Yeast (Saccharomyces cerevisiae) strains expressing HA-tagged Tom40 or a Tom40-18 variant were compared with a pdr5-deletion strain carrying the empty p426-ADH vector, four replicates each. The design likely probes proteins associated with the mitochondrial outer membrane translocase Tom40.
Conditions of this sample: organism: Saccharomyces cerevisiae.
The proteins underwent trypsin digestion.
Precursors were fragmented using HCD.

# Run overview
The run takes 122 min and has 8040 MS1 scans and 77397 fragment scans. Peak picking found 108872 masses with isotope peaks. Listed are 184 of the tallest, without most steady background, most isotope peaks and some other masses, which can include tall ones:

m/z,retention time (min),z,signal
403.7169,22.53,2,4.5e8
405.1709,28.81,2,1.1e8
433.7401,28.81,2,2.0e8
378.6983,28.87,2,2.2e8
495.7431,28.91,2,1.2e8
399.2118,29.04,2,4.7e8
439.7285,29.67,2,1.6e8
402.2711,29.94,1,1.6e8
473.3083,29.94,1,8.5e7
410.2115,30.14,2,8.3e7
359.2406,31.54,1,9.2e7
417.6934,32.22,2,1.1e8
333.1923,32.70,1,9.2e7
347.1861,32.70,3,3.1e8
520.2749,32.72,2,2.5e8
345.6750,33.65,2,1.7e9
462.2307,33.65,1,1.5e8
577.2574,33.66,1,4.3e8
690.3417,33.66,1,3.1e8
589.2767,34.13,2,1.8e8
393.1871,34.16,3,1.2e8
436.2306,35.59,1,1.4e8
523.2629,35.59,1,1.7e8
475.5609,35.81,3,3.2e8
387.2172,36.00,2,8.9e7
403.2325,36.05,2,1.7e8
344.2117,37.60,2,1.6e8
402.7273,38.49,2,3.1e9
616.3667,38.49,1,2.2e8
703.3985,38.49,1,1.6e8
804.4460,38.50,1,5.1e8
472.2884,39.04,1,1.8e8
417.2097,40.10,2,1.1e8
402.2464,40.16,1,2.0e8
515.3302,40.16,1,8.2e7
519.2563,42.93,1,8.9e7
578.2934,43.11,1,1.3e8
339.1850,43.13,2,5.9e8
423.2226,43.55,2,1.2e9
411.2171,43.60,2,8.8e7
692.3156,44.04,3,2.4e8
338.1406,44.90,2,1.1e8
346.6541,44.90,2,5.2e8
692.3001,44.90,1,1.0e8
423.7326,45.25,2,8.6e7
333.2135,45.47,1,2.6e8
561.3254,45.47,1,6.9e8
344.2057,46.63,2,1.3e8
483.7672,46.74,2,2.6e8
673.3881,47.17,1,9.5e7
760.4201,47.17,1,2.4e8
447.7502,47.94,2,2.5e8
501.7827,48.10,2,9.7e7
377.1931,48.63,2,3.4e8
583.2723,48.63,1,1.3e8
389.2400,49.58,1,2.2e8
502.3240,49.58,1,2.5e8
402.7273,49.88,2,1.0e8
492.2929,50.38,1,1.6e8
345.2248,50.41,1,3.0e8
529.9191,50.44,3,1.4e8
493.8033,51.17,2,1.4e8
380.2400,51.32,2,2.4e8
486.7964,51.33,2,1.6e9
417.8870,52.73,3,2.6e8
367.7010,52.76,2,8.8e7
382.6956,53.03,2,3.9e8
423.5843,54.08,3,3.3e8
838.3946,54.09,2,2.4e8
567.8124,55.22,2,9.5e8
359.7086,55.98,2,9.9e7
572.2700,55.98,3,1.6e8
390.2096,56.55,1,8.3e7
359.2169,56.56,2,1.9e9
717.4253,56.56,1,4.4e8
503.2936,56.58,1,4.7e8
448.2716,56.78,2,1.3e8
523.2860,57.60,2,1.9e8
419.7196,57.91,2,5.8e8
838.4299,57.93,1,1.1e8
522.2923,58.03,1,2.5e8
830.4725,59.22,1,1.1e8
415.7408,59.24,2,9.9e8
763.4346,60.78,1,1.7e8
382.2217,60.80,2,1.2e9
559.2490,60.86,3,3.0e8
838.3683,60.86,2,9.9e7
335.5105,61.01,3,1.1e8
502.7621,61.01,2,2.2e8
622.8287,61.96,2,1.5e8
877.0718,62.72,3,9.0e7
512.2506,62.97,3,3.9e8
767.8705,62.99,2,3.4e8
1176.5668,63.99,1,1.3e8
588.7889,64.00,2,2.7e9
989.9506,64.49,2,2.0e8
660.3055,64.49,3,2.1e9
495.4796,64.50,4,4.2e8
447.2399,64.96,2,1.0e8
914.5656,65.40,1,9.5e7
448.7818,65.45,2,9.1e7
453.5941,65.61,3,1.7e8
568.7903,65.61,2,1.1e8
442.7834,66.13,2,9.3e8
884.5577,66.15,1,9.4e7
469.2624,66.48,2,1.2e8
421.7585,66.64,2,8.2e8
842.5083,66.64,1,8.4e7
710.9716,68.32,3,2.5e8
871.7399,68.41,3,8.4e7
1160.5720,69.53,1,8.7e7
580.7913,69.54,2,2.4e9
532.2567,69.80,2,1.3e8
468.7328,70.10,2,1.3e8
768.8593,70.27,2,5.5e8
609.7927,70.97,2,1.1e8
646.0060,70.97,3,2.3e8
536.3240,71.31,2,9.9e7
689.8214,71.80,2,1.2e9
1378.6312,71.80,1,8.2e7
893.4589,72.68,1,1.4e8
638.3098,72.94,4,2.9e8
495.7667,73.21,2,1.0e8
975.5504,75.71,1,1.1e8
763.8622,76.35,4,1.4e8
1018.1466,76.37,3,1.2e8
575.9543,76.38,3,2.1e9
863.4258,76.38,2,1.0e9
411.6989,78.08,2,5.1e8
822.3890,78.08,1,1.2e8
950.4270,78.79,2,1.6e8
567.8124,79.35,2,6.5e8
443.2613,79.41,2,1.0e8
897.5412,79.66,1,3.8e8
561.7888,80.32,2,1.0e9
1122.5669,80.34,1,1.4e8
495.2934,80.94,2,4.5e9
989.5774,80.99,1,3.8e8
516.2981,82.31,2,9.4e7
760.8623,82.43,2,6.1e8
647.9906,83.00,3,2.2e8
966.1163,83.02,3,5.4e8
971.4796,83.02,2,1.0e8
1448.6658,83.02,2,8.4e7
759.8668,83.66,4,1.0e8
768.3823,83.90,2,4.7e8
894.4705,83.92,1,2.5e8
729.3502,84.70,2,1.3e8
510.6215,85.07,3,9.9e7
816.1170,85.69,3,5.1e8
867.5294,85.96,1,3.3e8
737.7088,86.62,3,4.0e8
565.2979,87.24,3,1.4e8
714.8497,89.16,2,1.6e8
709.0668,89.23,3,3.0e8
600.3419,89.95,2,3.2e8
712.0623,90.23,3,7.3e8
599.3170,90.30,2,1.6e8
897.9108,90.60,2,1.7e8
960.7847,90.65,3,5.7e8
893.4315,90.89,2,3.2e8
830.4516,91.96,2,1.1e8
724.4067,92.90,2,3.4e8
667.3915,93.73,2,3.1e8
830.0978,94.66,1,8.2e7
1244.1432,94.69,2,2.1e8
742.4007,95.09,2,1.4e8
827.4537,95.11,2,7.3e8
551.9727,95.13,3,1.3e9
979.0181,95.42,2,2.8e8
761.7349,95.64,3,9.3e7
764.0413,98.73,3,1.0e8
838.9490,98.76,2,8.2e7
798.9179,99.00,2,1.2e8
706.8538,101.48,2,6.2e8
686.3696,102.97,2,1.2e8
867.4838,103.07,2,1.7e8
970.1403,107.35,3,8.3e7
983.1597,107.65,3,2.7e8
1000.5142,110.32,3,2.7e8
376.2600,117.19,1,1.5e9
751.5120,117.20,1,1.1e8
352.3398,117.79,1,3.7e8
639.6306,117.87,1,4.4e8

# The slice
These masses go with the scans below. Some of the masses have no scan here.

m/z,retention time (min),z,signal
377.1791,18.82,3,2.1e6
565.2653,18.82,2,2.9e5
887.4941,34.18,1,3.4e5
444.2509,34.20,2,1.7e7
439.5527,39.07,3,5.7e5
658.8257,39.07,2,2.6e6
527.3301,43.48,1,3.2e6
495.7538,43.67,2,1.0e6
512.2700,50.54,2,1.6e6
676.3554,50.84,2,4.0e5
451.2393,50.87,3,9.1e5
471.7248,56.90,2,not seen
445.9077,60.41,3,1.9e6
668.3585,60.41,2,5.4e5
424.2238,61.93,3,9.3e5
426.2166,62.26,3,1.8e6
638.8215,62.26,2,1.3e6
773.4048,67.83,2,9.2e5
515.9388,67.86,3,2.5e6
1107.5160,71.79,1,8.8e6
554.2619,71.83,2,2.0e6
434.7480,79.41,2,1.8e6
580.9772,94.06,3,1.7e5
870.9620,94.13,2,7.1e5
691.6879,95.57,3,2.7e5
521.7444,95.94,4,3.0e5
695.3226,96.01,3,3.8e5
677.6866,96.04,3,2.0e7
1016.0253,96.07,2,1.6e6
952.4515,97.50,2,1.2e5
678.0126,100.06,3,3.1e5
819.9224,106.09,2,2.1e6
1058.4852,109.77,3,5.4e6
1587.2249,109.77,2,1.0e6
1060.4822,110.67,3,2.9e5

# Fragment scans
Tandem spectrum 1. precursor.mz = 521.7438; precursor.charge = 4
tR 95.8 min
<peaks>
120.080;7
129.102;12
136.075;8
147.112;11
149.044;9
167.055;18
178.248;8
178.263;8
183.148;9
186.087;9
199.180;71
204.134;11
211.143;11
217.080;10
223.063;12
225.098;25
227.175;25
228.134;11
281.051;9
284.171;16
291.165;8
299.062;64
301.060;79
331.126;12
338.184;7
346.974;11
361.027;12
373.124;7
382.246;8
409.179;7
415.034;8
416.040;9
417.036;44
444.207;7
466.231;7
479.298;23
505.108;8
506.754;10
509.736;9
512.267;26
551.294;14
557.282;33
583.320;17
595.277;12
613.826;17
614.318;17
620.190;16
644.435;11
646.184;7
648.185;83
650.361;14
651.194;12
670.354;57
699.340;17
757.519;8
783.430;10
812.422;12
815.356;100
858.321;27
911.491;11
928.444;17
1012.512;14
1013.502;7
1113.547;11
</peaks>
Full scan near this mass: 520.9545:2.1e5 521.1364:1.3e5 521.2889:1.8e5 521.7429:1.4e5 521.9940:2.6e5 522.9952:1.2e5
Ion assignments: 129.102 y1-H2O; 147.112 y1; 284.171 y2; 331.126 int TDN; 444.207 int ITDN; 506.754 y9(2+); 557.282 y10(2+); 583.320 y5; 613.826 y11(2+); 620.190 a6; 648.185 b6; 670.354 y6; 783.430 y7; 858.321 b8; 1012.512 y9; 1113.547 y10
Sequence: GPDPDIPLITDNLSGIEHK, carrying an iron(III) ion in place of three protons (+52.911 Da) at an undetermined site (probable)

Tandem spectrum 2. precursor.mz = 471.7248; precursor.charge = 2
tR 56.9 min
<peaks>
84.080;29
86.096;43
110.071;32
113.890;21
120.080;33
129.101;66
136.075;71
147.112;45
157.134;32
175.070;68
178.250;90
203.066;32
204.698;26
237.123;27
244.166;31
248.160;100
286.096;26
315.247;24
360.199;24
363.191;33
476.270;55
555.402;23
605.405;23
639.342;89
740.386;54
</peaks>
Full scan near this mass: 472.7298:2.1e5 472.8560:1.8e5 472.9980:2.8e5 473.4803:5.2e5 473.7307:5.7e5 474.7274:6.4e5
Ion assignments: 84.080 imm(K-NH3); 86.096 imm(L/I); 129.101 y1-H2O; 136.075 imm(Y); 147.112 y1; 175.070 a2; 203.066 b2; 248.160 y2; 363.191 y3; 476.270 y4; 639.342 y5; 740.386 y6
Sequence: DSTYLDTK (confident)

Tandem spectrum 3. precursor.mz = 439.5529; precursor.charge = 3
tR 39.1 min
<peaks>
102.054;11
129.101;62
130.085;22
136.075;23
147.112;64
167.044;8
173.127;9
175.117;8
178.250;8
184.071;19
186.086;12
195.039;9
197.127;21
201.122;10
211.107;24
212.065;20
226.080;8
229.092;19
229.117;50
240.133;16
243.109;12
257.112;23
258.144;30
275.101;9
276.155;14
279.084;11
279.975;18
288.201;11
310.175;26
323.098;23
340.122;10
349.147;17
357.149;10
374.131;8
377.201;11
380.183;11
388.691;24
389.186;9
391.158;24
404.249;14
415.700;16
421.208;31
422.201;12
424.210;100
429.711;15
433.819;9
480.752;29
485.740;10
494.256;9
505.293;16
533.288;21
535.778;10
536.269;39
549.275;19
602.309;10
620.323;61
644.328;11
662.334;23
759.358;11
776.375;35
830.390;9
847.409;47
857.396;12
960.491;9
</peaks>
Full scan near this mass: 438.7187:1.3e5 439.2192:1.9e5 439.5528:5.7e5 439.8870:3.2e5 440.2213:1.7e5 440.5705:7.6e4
Ion assignments: 102.054 imm(E); 129.101 y1-H2O; 130.085 y1-NH3; 147.112 y1; 186.086 int AN; 212.065 b2-NH3; 229.092 b2; 243.109 int NQ; 258.144 y2-H2O; 276.155 y2; 340.122 b3-NH3; 357.149 b3; 380.183 y6-NH3(2+); 388.691 y6(2+); 404.249 y3; 415.700 y7-NH3(2+); 424.210 y7(2+); 480.752 y8(2+); 533.288 y4; 535.778 y9-H2O(2+); 536.269 y9-NH3(2+); 644.328 y5-H2O; 662.334 y5; 759.358 y6-NH3; 776.375 y6; 830.390 y7-NH3; 847.409 y7; 960.491 y8
Sequence: NNQIANEEKEK (confident)

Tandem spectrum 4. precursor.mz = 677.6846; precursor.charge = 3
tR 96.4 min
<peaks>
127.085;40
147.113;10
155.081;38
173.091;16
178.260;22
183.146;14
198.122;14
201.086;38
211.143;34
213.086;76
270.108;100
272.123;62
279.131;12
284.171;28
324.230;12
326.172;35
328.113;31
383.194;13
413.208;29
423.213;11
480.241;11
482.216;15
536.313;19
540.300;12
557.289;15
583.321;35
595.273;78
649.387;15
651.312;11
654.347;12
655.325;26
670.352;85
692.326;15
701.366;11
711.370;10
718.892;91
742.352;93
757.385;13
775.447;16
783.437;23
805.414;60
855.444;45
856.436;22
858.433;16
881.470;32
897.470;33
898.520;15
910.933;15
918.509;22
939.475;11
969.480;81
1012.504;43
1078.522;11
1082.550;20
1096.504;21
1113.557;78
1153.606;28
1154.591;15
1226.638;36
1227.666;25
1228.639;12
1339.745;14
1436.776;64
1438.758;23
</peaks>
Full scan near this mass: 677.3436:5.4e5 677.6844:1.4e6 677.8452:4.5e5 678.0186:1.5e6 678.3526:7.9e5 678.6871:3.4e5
Against scan 1, the neutral mass is about 52.91 Da lighter. The peaks in common include that scan's y1, y2, y5, y6, y7, y9, y10 and y10(2+). Shifted by that mass: scan 1's b6 to 595.273, b8 to 805.414.
Ion assignments: 127.085 a2; 147.113 y1; 155.081 b2; 211.143 int IP; 213.086 int PD; 270.108 b3; 284.171 y2; 324.230 int IPL; 326.172 int PDI; 328.113 int DPD; 413.208 y3; 536.313 int PDIPL; 540.300 int PLITD; 557.289 y10(2+); 583.321 y5; 595.273 b6; 654.347 int PLITDN; 670.352 y6; 692.326 b7; 718.892 y13(2+); 775.447 y14(2+); 783.437 y7; 805.414 b8; 881.470 y16(2+); 897.470 y8; 918.509 b9; 1012.504 y9; 1113.557 y10; 1226.638 y11; 1339.745 y12; 1436.776 y13
Sequence: GPDPDIPLITDNLSGIEHK (confident)

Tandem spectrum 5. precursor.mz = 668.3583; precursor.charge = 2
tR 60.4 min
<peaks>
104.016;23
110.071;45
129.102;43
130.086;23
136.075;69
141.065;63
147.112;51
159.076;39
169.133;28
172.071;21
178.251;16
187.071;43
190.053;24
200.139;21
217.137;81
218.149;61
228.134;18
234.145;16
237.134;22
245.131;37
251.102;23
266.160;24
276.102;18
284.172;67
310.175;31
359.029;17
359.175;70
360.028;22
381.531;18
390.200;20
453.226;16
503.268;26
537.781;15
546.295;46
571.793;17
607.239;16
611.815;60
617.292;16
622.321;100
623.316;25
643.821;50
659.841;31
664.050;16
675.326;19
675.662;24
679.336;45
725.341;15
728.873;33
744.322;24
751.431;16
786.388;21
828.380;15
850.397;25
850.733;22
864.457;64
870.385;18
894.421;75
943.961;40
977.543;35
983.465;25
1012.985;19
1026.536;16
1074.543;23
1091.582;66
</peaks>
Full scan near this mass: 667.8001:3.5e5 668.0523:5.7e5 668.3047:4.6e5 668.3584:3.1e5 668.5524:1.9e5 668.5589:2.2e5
Ion assignments: 129.102 y1-H2O; 130.086 y1-NH3; 136.075 imm(Y); 147.112 y1; 217.137 a2; 245.131 b2; 310.175 y2; 359.175 b3; 537.781 y9-NH3(2+); 546.295 y9(2+); 611.815 y10(2+); 622.321 y5; 659.841 precursor-NH3(2+); 864.457 y7; 977.543 y8; 1026.536 b9; 1091.582 y9
Sequence: IMNLNKPSQYK (confident)

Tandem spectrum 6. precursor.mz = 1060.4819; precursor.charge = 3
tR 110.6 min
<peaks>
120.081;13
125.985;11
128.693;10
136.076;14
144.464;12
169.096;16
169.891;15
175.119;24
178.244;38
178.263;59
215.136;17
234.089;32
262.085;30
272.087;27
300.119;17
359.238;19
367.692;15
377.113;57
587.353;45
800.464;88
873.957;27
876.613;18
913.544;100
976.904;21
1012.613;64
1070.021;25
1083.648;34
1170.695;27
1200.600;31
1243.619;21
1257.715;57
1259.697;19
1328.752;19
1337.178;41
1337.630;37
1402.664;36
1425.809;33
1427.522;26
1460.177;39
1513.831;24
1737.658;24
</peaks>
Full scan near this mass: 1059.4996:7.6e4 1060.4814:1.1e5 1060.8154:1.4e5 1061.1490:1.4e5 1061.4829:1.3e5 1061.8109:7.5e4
Ion assignments: 120.081 imm(F); 136.076 imm(Y); 169.096 int PA; 175.119 y1; 234.089 a2; 262.085 b2; 359.238 y3; 377.113 b3; 587.353 y5; 800.464 y7; 873.957 y17(2+); 913.544 y8; 1012.613 y9; 1070.021 y20(2+); 1083.648 y10; 1170.695 y11; 1243.619 y23(2+); 1257.715 y12; 1328.752 y13; 1425.809 y14
Sequence: SC(+71.04)DMGESFLDNYPDSPASSAVLNVVEALR with a sodium ion in place of a proton (+21.982 Da) (unlocalised) (possible)

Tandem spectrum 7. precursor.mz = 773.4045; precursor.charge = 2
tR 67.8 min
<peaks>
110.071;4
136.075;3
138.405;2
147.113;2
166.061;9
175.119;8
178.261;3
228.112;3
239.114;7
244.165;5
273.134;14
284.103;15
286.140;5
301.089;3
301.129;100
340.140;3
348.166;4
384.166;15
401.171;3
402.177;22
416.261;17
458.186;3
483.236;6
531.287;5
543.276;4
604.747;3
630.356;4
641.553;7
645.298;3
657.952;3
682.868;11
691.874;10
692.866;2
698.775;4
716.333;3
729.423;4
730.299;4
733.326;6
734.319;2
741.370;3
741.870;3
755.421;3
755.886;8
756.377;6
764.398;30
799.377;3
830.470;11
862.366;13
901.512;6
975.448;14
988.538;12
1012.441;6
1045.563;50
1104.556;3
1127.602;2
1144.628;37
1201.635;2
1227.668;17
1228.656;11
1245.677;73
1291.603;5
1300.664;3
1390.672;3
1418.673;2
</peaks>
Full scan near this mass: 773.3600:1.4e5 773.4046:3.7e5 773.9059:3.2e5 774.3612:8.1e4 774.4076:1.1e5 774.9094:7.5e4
Ion assignments: 110.071 imm(H); 136.075 imm(Y); 175.119 y1; 239.114 int HT; 273.134 a2; 301.129 b2; 384.166 b3-H2O; 402.177 b3; 416.261 y3; 483.236 b4-H2O; 531.287 y4; 630.356 y5; 645.298 b6; 682.868 y13-H2O(2+); 691.874 y13(2+); 716.333 b7; 729.423 y6; 764.398 precursor-H2O(2+); 799.377 b8-H2O; 830.470 y7; 901.512 y8; 988.538 y9; 1045.563 y10; 1127.602 y11-NH3; 1144.628 y11; 1227.668 y12-H2O; 1228.656 y12-NH3; 1245.677 y12
Sequence: YHTVGSATVVDLQR (confident)

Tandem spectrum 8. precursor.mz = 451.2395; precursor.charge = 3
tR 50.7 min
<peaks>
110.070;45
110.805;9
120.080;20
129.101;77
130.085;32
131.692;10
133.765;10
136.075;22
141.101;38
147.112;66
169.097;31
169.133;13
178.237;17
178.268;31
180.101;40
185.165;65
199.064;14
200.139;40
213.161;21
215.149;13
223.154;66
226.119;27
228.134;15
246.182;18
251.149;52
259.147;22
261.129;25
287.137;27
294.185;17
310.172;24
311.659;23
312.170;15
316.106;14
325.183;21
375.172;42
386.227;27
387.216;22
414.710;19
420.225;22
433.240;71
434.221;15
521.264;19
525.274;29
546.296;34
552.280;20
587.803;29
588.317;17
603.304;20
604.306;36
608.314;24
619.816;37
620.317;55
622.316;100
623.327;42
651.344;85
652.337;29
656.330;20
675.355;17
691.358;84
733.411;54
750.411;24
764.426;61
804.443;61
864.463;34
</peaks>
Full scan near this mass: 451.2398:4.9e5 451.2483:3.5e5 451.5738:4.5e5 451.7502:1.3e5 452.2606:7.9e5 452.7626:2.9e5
Compared with scan 5, this peptide measures about 15.99 Da heavier. Shared peaks include that scan's y1, y2, y5, y7 and y9(2+). Moved by the same mass, divided by the ion's charge: that scan's b2 to 261.129, b3 to 375.172, y10(2+) to 619.816.
Ion assignments: 129.101 y1-H2O; 130.085 y1-NH3; 136.075 imm(Y); 147.112 y1; 261.129 b2; 310.172 y2; 311.659 y5(2+); 375.172 b3; 420.225 y3-H2O; 525.274 y4; 546.296 y9(2+); 603.304 b10(2+); 604.306 y5-H2O; 619.816 y10(2+); 620.317 y10(2+) 13C; 622.316 y5; 750.411 y6; 864.463 y7
Sequence: IM(+15.99)NLNKPSQYK (confident)
Likely co-fragmented peptide: HLVSNGFK (2+), giving 251.149 b2; 552.280 y5; 608.314 b6; 651.344 y6; 764.426 y7

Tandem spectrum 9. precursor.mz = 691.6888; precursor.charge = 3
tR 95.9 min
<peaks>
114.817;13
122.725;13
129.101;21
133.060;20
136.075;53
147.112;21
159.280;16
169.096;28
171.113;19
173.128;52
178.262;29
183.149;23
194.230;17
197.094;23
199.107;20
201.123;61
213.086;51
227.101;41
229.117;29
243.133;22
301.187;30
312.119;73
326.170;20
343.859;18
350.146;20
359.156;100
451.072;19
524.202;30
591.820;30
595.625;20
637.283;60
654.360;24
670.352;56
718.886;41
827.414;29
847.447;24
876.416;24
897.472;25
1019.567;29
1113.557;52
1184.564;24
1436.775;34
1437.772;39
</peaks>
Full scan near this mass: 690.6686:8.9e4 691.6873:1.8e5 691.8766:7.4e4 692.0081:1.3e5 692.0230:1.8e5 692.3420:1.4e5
Ion assignments: 129.101 y1-H2O; 147.112 y1; 169.096 a2; 197.094 b2; 312.119 b3; 326.170 int PDI; 524.202 b5; 637.283 b6; 670.352 y6; 718.886 y13(2+); 897.472 y8; 1113.557 y10; 1436.775 y13; 1437.772 y13 13C
Sequence: (+42.01)-GPDPDIPLITDNLSGIEHK (possible)

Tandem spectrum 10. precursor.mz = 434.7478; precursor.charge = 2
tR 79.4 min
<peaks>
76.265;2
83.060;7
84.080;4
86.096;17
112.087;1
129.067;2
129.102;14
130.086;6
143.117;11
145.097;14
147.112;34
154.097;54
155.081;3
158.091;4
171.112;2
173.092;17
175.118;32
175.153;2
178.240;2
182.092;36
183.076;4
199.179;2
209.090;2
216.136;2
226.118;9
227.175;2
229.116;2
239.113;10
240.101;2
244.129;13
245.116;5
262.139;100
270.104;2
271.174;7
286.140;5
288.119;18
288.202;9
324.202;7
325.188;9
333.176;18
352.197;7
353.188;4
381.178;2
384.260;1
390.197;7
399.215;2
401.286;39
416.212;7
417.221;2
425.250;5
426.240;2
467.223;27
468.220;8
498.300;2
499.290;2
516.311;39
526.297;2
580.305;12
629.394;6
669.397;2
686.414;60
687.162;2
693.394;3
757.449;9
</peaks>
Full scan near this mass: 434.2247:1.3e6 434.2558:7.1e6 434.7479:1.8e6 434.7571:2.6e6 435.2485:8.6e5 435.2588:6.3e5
Ion assignments: 86.096 imm(L/I); 112.087 imm(R-NH3); 155.081 a2; 158.091 y1-NH3; 175.118 y1; 183.076 b2; 240.101 b3; 271.174 y2-NH3; 286.140 int GID; 288.202 y2; 325.188 a4; 353.188 b4; 384.260 y3-NH3; 401.286 y3; 426.240 precursor-NH3(2+); 498.300 y4-H2O; 499.290 y4-NH3; 516.311 y4; 629.394 y5; 669.397 y6-NH3; 686.414 y6; 757.449 y7
Sequence: (-17.03)-QAGIDLLR (confident)

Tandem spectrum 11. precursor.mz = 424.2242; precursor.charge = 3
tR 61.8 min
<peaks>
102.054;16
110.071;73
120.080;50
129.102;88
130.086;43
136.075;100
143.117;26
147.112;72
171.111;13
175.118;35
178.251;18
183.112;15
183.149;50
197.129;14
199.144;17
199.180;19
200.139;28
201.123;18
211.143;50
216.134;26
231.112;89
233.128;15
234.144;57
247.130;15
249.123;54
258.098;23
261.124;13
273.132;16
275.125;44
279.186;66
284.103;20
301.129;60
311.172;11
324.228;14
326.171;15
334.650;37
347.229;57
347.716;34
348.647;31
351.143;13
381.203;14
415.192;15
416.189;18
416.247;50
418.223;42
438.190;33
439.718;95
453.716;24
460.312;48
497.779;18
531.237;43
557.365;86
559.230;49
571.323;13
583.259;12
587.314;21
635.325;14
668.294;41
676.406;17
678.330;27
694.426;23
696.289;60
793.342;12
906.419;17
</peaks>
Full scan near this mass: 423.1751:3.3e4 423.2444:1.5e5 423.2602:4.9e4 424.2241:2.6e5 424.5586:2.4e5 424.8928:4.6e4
Ion assignments: 102.054 a1; 110.071 imm(H); 120.080 imm(F); 129.102 y1-H2O; 130.086 y1-NH3; 136.075 imm(Y); 147.112 y1; 183.112 int LS-H2O; 183.149 int PL-CO; 201.123 int LS; 211.143 int PL; 216.134 y2-H2O; 234.144 y2; 247.130 int HH-CO; 249.123 a2; 273.132 int YH-CO; 275.125 int HH; 279.186 y5(2+); 301.129 int YH; 324.228 int PLL; 347.229 y3; 347.716 y6(2+); 348.647 b5-H2O(2+); 416.247 y7(2+); 418.223 precursor-H2O(3+); 438.190 int YHH; 453.716 b7-H2O(2+); 460.312 y4; 497.779 y8(2+); 557.365 y5; 559.230 b4-H2O; 676.406 y6-H2O; 694.426 y6; 696.289 b5-H2O; 793.342 b6-H2O; 906.419 b7-H2O
Sequence: EFYHHPLLSK (confident)

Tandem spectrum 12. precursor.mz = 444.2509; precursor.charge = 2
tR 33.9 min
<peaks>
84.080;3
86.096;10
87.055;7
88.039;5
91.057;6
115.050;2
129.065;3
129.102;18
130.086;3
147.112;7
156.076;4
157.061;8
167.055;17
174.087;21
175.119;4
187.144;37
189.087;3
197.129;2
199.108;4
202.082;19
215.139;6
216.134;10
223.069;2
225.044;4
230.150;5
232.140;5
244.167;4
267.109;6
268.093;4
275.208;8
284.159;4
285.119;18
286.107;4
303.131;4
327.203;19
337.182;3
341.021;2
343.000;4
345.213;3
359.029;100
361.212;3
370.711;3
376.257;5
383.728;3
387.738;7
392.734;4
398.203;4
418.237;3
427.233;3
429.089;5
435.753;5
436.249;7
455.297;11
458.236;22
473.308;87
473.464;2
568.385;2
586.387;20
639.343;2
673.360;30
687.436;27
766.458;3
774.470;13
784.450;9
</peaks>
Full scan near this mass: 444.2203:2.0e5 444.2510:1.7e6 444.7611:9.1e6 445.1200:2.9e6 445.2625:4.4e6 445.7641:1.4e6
Ion assignments: 84.080 imm(K-NH3); 86.096 imm(L/I); 175.119 y1; 187.144 a2; 197.129 b2-H2O; 215.139 b2; 232.140 y2; 284.159 b3-H2O; 337.182 y6(2+); 458.236 y4; 673.360 y6
Sequence: TISKPEGR (probable)

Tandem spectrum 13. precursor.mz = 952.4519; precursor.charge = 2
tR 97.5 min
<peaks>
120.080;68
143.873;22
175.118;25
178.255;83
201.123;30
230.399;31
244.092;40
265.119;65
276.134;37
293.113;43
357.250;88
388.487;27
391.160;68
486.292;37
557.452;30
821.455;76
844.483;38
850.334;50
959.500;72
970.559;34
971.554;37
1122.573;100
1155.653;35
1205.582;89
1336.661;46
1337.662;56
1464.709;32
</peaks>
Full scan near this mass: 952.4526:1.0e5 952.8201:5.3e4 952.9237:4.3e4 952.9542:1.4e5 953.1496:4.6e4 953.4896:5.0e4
Ion assignments: 120.080 imm(F); 244.092 int QD; 265.119 a2; 276.134 int FQ; 293.113 b2; 357.250 y3; 391.160 int FQD; 486.292 y4; 844.483 y8; 959.500 y9; 1122.573 y10; 1336.661 y12; 1337.662 y12 13C; 1464.709 y13
Sequence: EYFQDVYDLTGSEPIK (confident)

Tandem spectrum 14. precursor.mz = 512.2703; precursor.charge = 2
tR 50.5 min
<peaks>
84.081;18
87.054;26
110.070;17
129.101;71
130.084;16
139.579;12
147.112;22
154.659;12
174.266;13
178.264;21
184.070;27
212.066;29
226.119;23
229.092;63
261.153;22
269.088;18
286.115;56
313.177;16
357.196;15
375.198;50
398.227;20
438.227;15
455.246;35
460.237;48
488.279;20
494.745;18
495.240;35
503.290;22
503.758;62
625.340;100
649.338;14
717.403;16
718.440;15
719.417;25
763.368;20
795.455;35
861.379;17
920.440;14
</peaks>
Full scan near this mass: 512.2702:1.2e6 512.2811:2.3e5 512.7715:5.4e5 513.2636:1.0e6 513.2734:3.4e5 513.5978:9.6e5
Ion assignments: 84.081 imm(K-NH3); 87.054 a1; 110.070 imm(H); 129.101 y1-H2O; 130.084 y1-NH3; 147.112 y1; 212.066 b2-NH3; 229.092 b2; 261.153 y2; 269.088 b3-NH3; 286.115 b3; 313.177 y5(2+); 375.198 y3; 398.227 y7(2+); 455.246 y8(2+); 488.279 y4; 503.758 precursor-NH3(2+); 625.340 y5; 649.338 b6; 795.455 y7
Sequence: NNGIHINNK (confident)

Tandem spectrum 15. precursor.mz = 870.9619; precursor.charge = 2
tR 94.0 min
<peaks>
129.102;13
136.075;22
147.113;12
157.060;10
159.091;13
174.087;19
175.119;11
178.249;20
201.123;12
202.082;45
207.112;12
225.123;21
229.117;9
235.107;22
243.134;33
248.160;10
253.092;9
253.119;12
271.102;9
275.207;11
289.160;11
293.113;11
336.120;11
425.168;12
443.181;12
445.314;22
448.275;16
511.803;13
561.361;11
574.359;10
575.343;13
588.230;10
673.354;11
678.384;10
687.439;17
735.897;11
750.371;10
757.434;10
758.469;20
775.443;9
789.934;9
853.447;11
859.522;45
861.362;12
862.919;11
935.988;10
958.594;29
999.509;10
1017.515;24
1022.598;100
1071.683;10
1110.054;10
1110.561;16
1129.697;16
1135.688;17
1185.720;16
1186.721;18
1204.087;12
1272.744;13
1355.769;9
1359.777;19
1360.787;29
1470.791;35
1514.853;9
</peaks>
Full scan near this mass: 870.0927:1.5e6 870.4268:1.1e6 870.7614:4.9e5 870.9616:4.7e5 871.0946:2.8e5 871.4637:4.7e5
Ion assignments: 129.102 y1-H2O; 136.075 imm(Y); 147.113 y1; 202.082 int SGG; 207.112 a2; 235.107 b2; 275.207 y2; 445.314 y4; 574.359 y5; 687.439 y6; 758.469 y7; 859.522 y8; 958.594 y9; 1071.683 y10; 1185.720 y12; 1186.721 y12 13C; 1272.744 y13; 1359.777 y14; 1360.787 y14 13C
Sequence: YAM(+15.99)SSGGLVTALEGLKK (confident)

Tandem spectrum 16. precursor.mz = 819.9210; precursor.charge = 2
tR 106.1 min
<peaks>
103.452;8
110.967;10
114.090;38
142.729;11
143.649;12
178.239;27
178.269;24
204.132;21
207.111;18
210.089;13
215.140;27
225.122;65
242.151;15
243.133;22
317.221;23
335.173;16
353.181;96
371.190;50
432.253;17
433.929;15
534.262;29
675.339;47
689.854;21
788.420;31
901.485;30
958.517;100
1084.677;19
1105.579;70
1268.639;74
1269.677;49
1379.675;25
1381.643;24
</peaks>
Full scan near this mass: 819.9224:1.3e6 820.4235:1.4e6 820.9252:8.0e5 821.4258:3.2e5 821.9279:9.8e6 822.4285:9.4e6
Ion assignments: 114.090 a1; 204.132 y2; 215.140 a2; 225.122 b2-H2O; 243.133 b2; 317.221 y3; 353.181 b3-H2O; 371.190 b3; 432.253 y4; 534.262 b4; 675.339 y6; 689.854 y12-H2O(2+); 788.420 y7; 901.485 y8; 958.517 y9; 1105.579 y10; 1268.639 y11; 1379.675 y12-NH3
Sequence: (+42.01)-VTQYFGLLNEDLGK (probable)

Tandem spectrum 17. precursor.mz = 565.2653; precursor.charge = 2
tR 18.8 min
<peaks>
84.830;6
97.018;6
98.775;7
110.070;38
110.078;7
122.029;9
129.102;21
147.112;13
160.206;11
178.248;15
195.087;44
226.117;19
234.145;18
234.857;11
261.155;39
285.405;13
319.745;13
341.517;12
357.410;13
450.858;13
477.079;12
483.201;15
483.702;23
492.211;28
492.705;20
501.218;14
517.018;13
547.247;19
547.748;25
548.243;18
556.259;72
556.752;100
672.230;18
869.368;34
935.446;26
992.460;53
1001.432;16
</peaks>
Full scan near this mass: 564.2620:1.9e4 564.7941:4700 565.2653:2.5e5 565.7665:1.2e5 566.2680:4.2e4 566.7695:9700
Ion assignments: 110.070 imm(H); 129.102 y1-H2O; 147.112 y1; 195.087 b2; 261.155 y2; 483.201 b9-H2O(2+); 483.702 b9-NH3(2+); 492.211 b9(2+); 556.259 precursor-H2O(2+); 556.752 precursor-NH3(2+); 869.368 b8; 935.446 y8; 992.460 y9
Sequence: HGESESNKNK (probable)

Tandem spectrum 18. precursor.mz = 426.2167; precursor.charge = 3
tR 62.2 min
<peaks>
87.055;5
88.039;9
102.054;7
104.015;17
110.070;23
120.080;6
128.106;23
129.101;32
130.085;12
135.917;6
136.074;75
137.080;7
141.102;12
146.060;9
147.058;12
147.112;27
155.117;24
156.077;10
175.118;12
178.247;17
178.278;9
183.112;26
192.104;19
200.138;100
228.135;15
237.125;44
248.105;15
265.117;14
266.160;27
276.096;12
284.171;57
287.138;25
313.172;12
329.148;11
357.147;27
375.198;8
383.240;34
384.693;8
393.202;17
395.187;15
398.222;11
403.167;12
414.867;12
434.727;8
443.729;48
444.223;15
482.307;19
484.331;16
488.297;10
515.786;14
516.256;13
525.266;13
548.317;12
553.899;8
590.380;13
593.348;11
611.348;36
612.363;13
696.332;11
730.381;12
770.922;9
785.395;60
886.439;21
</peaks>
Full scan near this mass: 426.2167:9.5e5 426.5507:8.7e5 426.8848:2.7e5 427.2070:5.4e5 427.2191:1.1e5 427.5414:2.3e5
Ion assignments: 87.055 a1; 102.054 imm(E); 110.070 imm(H); 129.101 y1-H2O; 130.085 y1-NH3; 136.074 imm(Y); 137.080 imm(Y) 13C; 147.112 y1; 200.138 a2; 228.135 b2; 265.117 int YT; 266.160 y2-H2O; 284.171 y2; 383.240 y3; 384.693 y6-NH3(2+); 393.202 y6(2+); 403.167 int C[+71.0371]EV; 434.727 y7-H2O(2+); 443.729 y7(2+); 482.307 y4; 516.256 y8-H2O(2+); 525.266 y8(2+); 593.348 y5-H2O; 611.348 y5; 785.395 y6; 886.439 y7
Sequence: NLYTC[+71.0371]EVVHK (probable)

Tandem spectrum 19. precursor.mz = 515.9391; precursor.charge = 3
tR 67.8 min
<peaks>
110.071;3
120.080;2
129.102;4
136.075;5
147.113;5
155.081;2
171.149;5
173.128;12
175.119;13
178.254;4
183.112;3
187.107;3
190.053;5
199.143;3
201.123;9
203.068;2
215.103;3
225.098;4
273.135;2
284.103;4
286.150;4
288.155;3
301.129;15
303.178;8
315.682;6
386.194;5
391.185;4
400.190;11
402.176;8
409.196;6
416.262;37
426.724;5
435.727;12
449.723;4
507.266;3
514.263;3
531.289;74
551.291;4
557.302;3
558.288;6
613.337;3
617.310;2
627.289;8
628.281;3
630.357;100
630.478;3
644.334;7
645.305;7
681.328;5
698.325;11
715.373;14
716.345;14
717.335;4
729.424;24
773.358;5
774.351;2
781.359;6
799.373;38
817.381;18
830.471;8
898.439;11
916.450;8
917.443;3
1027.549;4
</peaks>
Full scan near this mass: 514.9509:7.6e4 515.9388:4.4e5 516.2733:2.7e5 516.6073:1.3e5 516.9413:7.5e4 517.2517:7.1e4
Same neutral mass as scan 7, at another charge and at about the same time. Shared peaks include scan 7's b3, b6, y1, y3, y4, y5, y6 and y7.
Ion assignments: 110.071 imm(H); 136.075 imm(Y); 171.149 int VV-CO; 173.128 int TV-CO; 175.119 y1; 183.112 int TV-H2O; 187.107 int VD-CO; 199.143 int VV; 201.123 int TV; 215.103 int VD; 273.135 a2; 286.150 y2-NH3; 301.129 b2; 303.178 y2; 315.682 y5(2+); 400.190 b8-H2O(2+); 402.176 b3; 409.196 b8(2+); 416.262 y3; 449.723 b9-H2O(2+); 514.263 y4-NH3; 531.289 y4; 613.337 y5-NH3; 627.289 b6-H2O; 630.357 y5; 645.305 b6; 698.325 b7-H2O; 729.424 y6; 799.373 b8-H2O; 817.381 b8; 830.471 y7; 898.439 b9-H2O; 916.450 b9; 1027.549 y10-H2O
Sequence: YHTVGSATVVDLQR (confident)

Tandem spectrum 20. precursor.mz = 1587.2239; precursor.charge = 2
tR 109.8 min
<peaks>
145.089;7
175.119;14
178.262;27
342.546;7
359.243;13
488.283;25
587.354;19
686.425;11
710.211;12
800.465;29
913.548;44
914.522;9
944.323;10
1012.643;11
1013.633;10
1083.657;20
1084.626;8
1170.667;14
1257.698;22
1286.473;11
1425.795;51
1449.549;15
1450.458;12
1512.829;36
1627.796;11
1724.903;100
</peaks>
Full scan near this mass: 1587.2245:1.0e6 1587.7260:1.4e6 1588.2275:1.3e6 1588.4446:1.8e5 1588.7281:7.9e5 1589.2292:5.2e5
Ion assignments: 175.119 y1; 359.243 y3; 488.283 y4; 587.354 y5; 686.425 y6; 710.211 b6; 800.465 y7; 913.548 y8; 944.323 b8; 1083.657 y10; 1170.667 y11; 1257.698 y12; 1286.473 b11; 1425.795 y14; 1449.549 b12; 1512.829 y15; 1724.903 y17
Sequence: SC[+71.0371]DM[+15.9949]GESFLDNYPDSPASSAVLNVVEALR (probable)

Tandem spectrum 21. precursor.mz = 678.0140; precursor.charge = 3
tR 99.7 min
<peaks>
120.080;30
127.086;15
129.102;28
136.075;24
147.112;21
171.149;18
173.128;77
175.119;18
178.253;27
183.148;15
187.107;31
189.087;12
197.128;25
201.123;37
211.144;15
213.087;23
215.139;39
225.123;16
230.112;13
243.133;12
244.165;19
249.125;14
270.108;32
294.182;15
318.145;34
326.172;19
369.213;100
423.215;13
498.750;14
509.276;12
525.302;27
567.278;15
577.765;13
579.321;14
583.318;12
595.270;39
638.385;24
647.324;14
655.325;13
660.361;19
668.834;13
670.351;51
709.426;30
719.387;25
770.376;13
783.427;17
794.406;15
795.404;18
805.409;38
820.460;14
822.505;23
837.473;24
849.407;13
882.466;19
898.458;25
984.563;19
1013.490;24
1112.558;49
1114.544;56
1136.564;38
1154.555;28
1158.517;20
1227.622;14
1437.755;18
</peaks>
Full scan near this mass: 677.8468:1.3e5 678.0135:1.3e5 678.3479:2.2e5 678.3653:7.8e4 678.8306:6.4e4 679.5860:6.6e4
Relative to scan 4, the neutral mass is about 0.99 Da heavier. Shared peaks include scan 4's b3, b6, b8, y1, y5, y6 and y7. Moved by the same mass: that scan's y8 to 898.458, y9 to 1013.490, y10 to 1114.544, y11 to 1227.622, y13 to 1437.755.
Ion assignments: 127.086 a2; 129.102 y1-H2O; 147.112 y1; 270.108 b3; 326.172 int PDI; 509.276 y4-NH3; 567.278 a6; 583.318 y5; 595.270 b6; 655.325 int PLITDN(+0.98); 670.351 y6; 719.387 y13(2+); 783.427 y7; 805.409 b8; 898.458 y8; 1013.490 y9; 1114.544 y10; 1227.622 y11; 1437.755 y13
Sequence: GPDPDIPLITDN(+0.98)LSGIEHK (confident)

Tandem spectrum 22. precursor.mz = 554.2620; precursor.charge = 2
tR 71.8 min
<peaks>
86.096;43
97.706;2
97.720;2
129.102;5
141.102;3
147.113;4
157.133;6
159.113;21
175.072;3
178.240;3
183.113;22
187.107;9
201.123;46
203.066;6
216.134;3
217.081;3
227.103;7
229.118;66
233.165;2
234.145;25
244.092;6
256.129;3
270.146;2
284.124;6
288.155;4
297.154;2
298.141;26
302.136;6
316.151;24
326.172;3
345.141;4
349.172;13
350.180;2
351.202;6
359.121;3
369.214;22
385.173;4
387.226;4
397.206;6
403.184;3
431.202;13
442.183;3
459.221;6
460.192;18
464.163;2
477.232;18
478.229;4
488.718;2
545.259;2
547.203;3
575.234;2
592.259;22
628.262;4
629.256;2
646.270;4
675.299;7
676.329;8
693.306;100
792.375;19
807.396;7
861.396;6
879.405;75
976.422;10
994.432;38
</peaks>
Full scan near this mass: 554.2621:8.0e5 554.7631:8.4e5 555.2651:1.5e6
Ion assignments: 86.096 imm(L/I); 129.102 y1-H2O; 147.113 y1; 159.113 int SV-CO; 175.072 int DS-CO; 187.107 int SV; 201.123 a2; 203.066 int DS; 216.134 y2-H2O; 217.081 int TD; 229.118 b2; 234.145 y2; 244.092 int DQ; 284.124 int DSV-H2O; 288.155 a3; 298.141 b3-H2O; 302.136 int DSV; 316.151 b3; 345.141 int TDQ; 349.172 y3; 359.121 int DQD; 397.206 b4-H2O; 403.184 int DSVT; 431.202 y8-H2O(2+); 459.221 y4-H2O; 477.232 y4; 488.718 y9-H2O(2+); 545.259 precursor-H2O(2+); 575.234 y5-NH3; 592.259 y5; 675.299 y6-H2O; 693.306 y6; 792.375 y7; 861.396 y8-H2O; 879.405 y8; 976.422 y9-H2O; 994.432 y9
Sequence: LDSVTDQDSK (confident)

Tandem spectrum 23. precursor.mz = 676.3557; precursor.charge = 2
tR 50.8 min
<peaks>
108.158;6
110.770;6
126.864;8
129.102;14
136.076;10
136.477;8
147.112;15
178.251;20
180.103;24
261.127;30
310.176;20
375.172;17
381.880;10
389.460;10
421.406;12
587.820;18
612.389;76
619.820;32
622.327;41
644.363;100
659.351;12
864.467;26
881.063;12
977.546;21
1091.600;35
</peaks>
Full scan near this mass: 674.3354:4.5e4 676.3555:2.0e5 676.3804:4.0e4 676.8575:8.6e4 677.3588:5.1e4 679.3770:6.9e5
The same neutral mass as scan 8, in a different charge state and at about the same time. The peaks in common include scan 8's b2, b3, y1, y2, y5, y7 and y10(2+).
Ion assignments: 129.102 y1-H2O; 136.076 imm(Y); 147.112 y1; 261.127 b2; 310.176 y2; 375.172 b3; 587.820 y10-CH4SO(2+); 619.820 y10(2+); 622.327 y5; 644.363 precursor-CH4SO(2+); 864.467 y7; 977.546 y8; 1091.600 y9
Sequence: IM(+15.99)NLNKPSQYK (confident)

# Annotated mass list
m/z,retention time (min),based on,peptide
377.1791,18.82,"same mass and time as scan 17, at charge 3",HGESESNKNK
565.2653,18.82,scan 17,HGESESNKNK
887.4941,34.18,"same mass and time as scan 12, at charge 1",TISKPEGR
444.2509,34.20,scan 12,TISKPEGR
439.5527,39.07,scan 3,NNQIANEEKEK
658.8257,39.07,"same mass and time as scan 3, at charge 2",NNQIANEEKEK
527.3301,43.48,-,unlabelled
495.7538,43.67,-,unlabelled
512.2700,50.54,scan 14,NNGIHINNK
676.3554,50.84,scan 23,IM(+15.99)NLNKPSQYK
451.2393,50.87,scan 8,IM(+15.99)NLNKPSQYK
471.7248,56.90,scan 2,DSTYLDTK
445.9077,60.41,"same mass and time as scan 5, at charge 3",IMNLNKPSQYK
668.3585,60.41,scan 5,IMNLNKPSQYK
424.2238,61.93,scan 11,EFYHHPLLSK
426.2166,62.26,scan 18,NLYTC[+71.0371]EVVHK
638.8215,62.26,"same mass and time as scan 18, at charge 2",NLYTC[+71.0371]EVVHK
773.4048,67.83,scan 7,YHTVGSATVVDLQR
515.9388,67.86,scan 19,YHTVGSATVVDLQR
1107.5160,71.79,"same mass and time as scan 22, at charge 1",LDSVTDQDSK
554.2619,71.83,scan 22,LDSVTDQDSK
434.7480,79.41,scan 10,(-17.03)-QAGIDLLR
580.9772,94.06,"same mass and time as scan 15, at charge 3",YAM(+15.99)SSGGLVTALEGLKK
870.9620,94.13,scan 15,YAM(+15.99)SSGGLVTALEGLKK
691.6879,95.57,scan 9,(+42.01)-GPDPDIPLITDNLSGIEHK (only a guess)
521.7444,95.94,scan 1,"GPDPDIPLITDNLSGIEHK, carrying an iron(III) ion in place of three protons (+52.911 Da) at an undetermined site"
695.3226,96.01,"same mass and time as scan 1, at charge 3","GPDPDIPLITDNLSGIEHK and an iron(III) ion in place of three protons (+52.911 Da), position not fixed by the fragments"
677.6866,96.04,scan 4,GPDPDIPLITDNLSGIEHK
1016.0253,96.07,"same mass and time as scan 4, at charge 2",GPDPDIPLITDNLSGIEHK
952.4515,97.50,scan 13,EYFQDVYDLTGSEPIK
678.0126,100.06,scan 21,GPDPDIPLITDN(+0.98)LSGIEHK
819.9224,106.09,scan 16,(+42.01)-VTQYFGLLNEDLGK
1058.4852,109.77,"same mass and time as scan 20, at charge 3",SC[+71.0371]DM[+15.9949]GESFLDNYPDSPASSAVLNVVEALR
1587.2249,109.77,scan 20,SC[+71.0371]DM[+15.9949]GESFLDNYPDSPASSAVLNVVEALR
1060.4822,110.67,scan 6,SC(+71.04)DMGESFLDNYPDSPASSAVLNVVEALR + a sodium ion in place of a proton (+21.982 Da) (site open) (only a guess)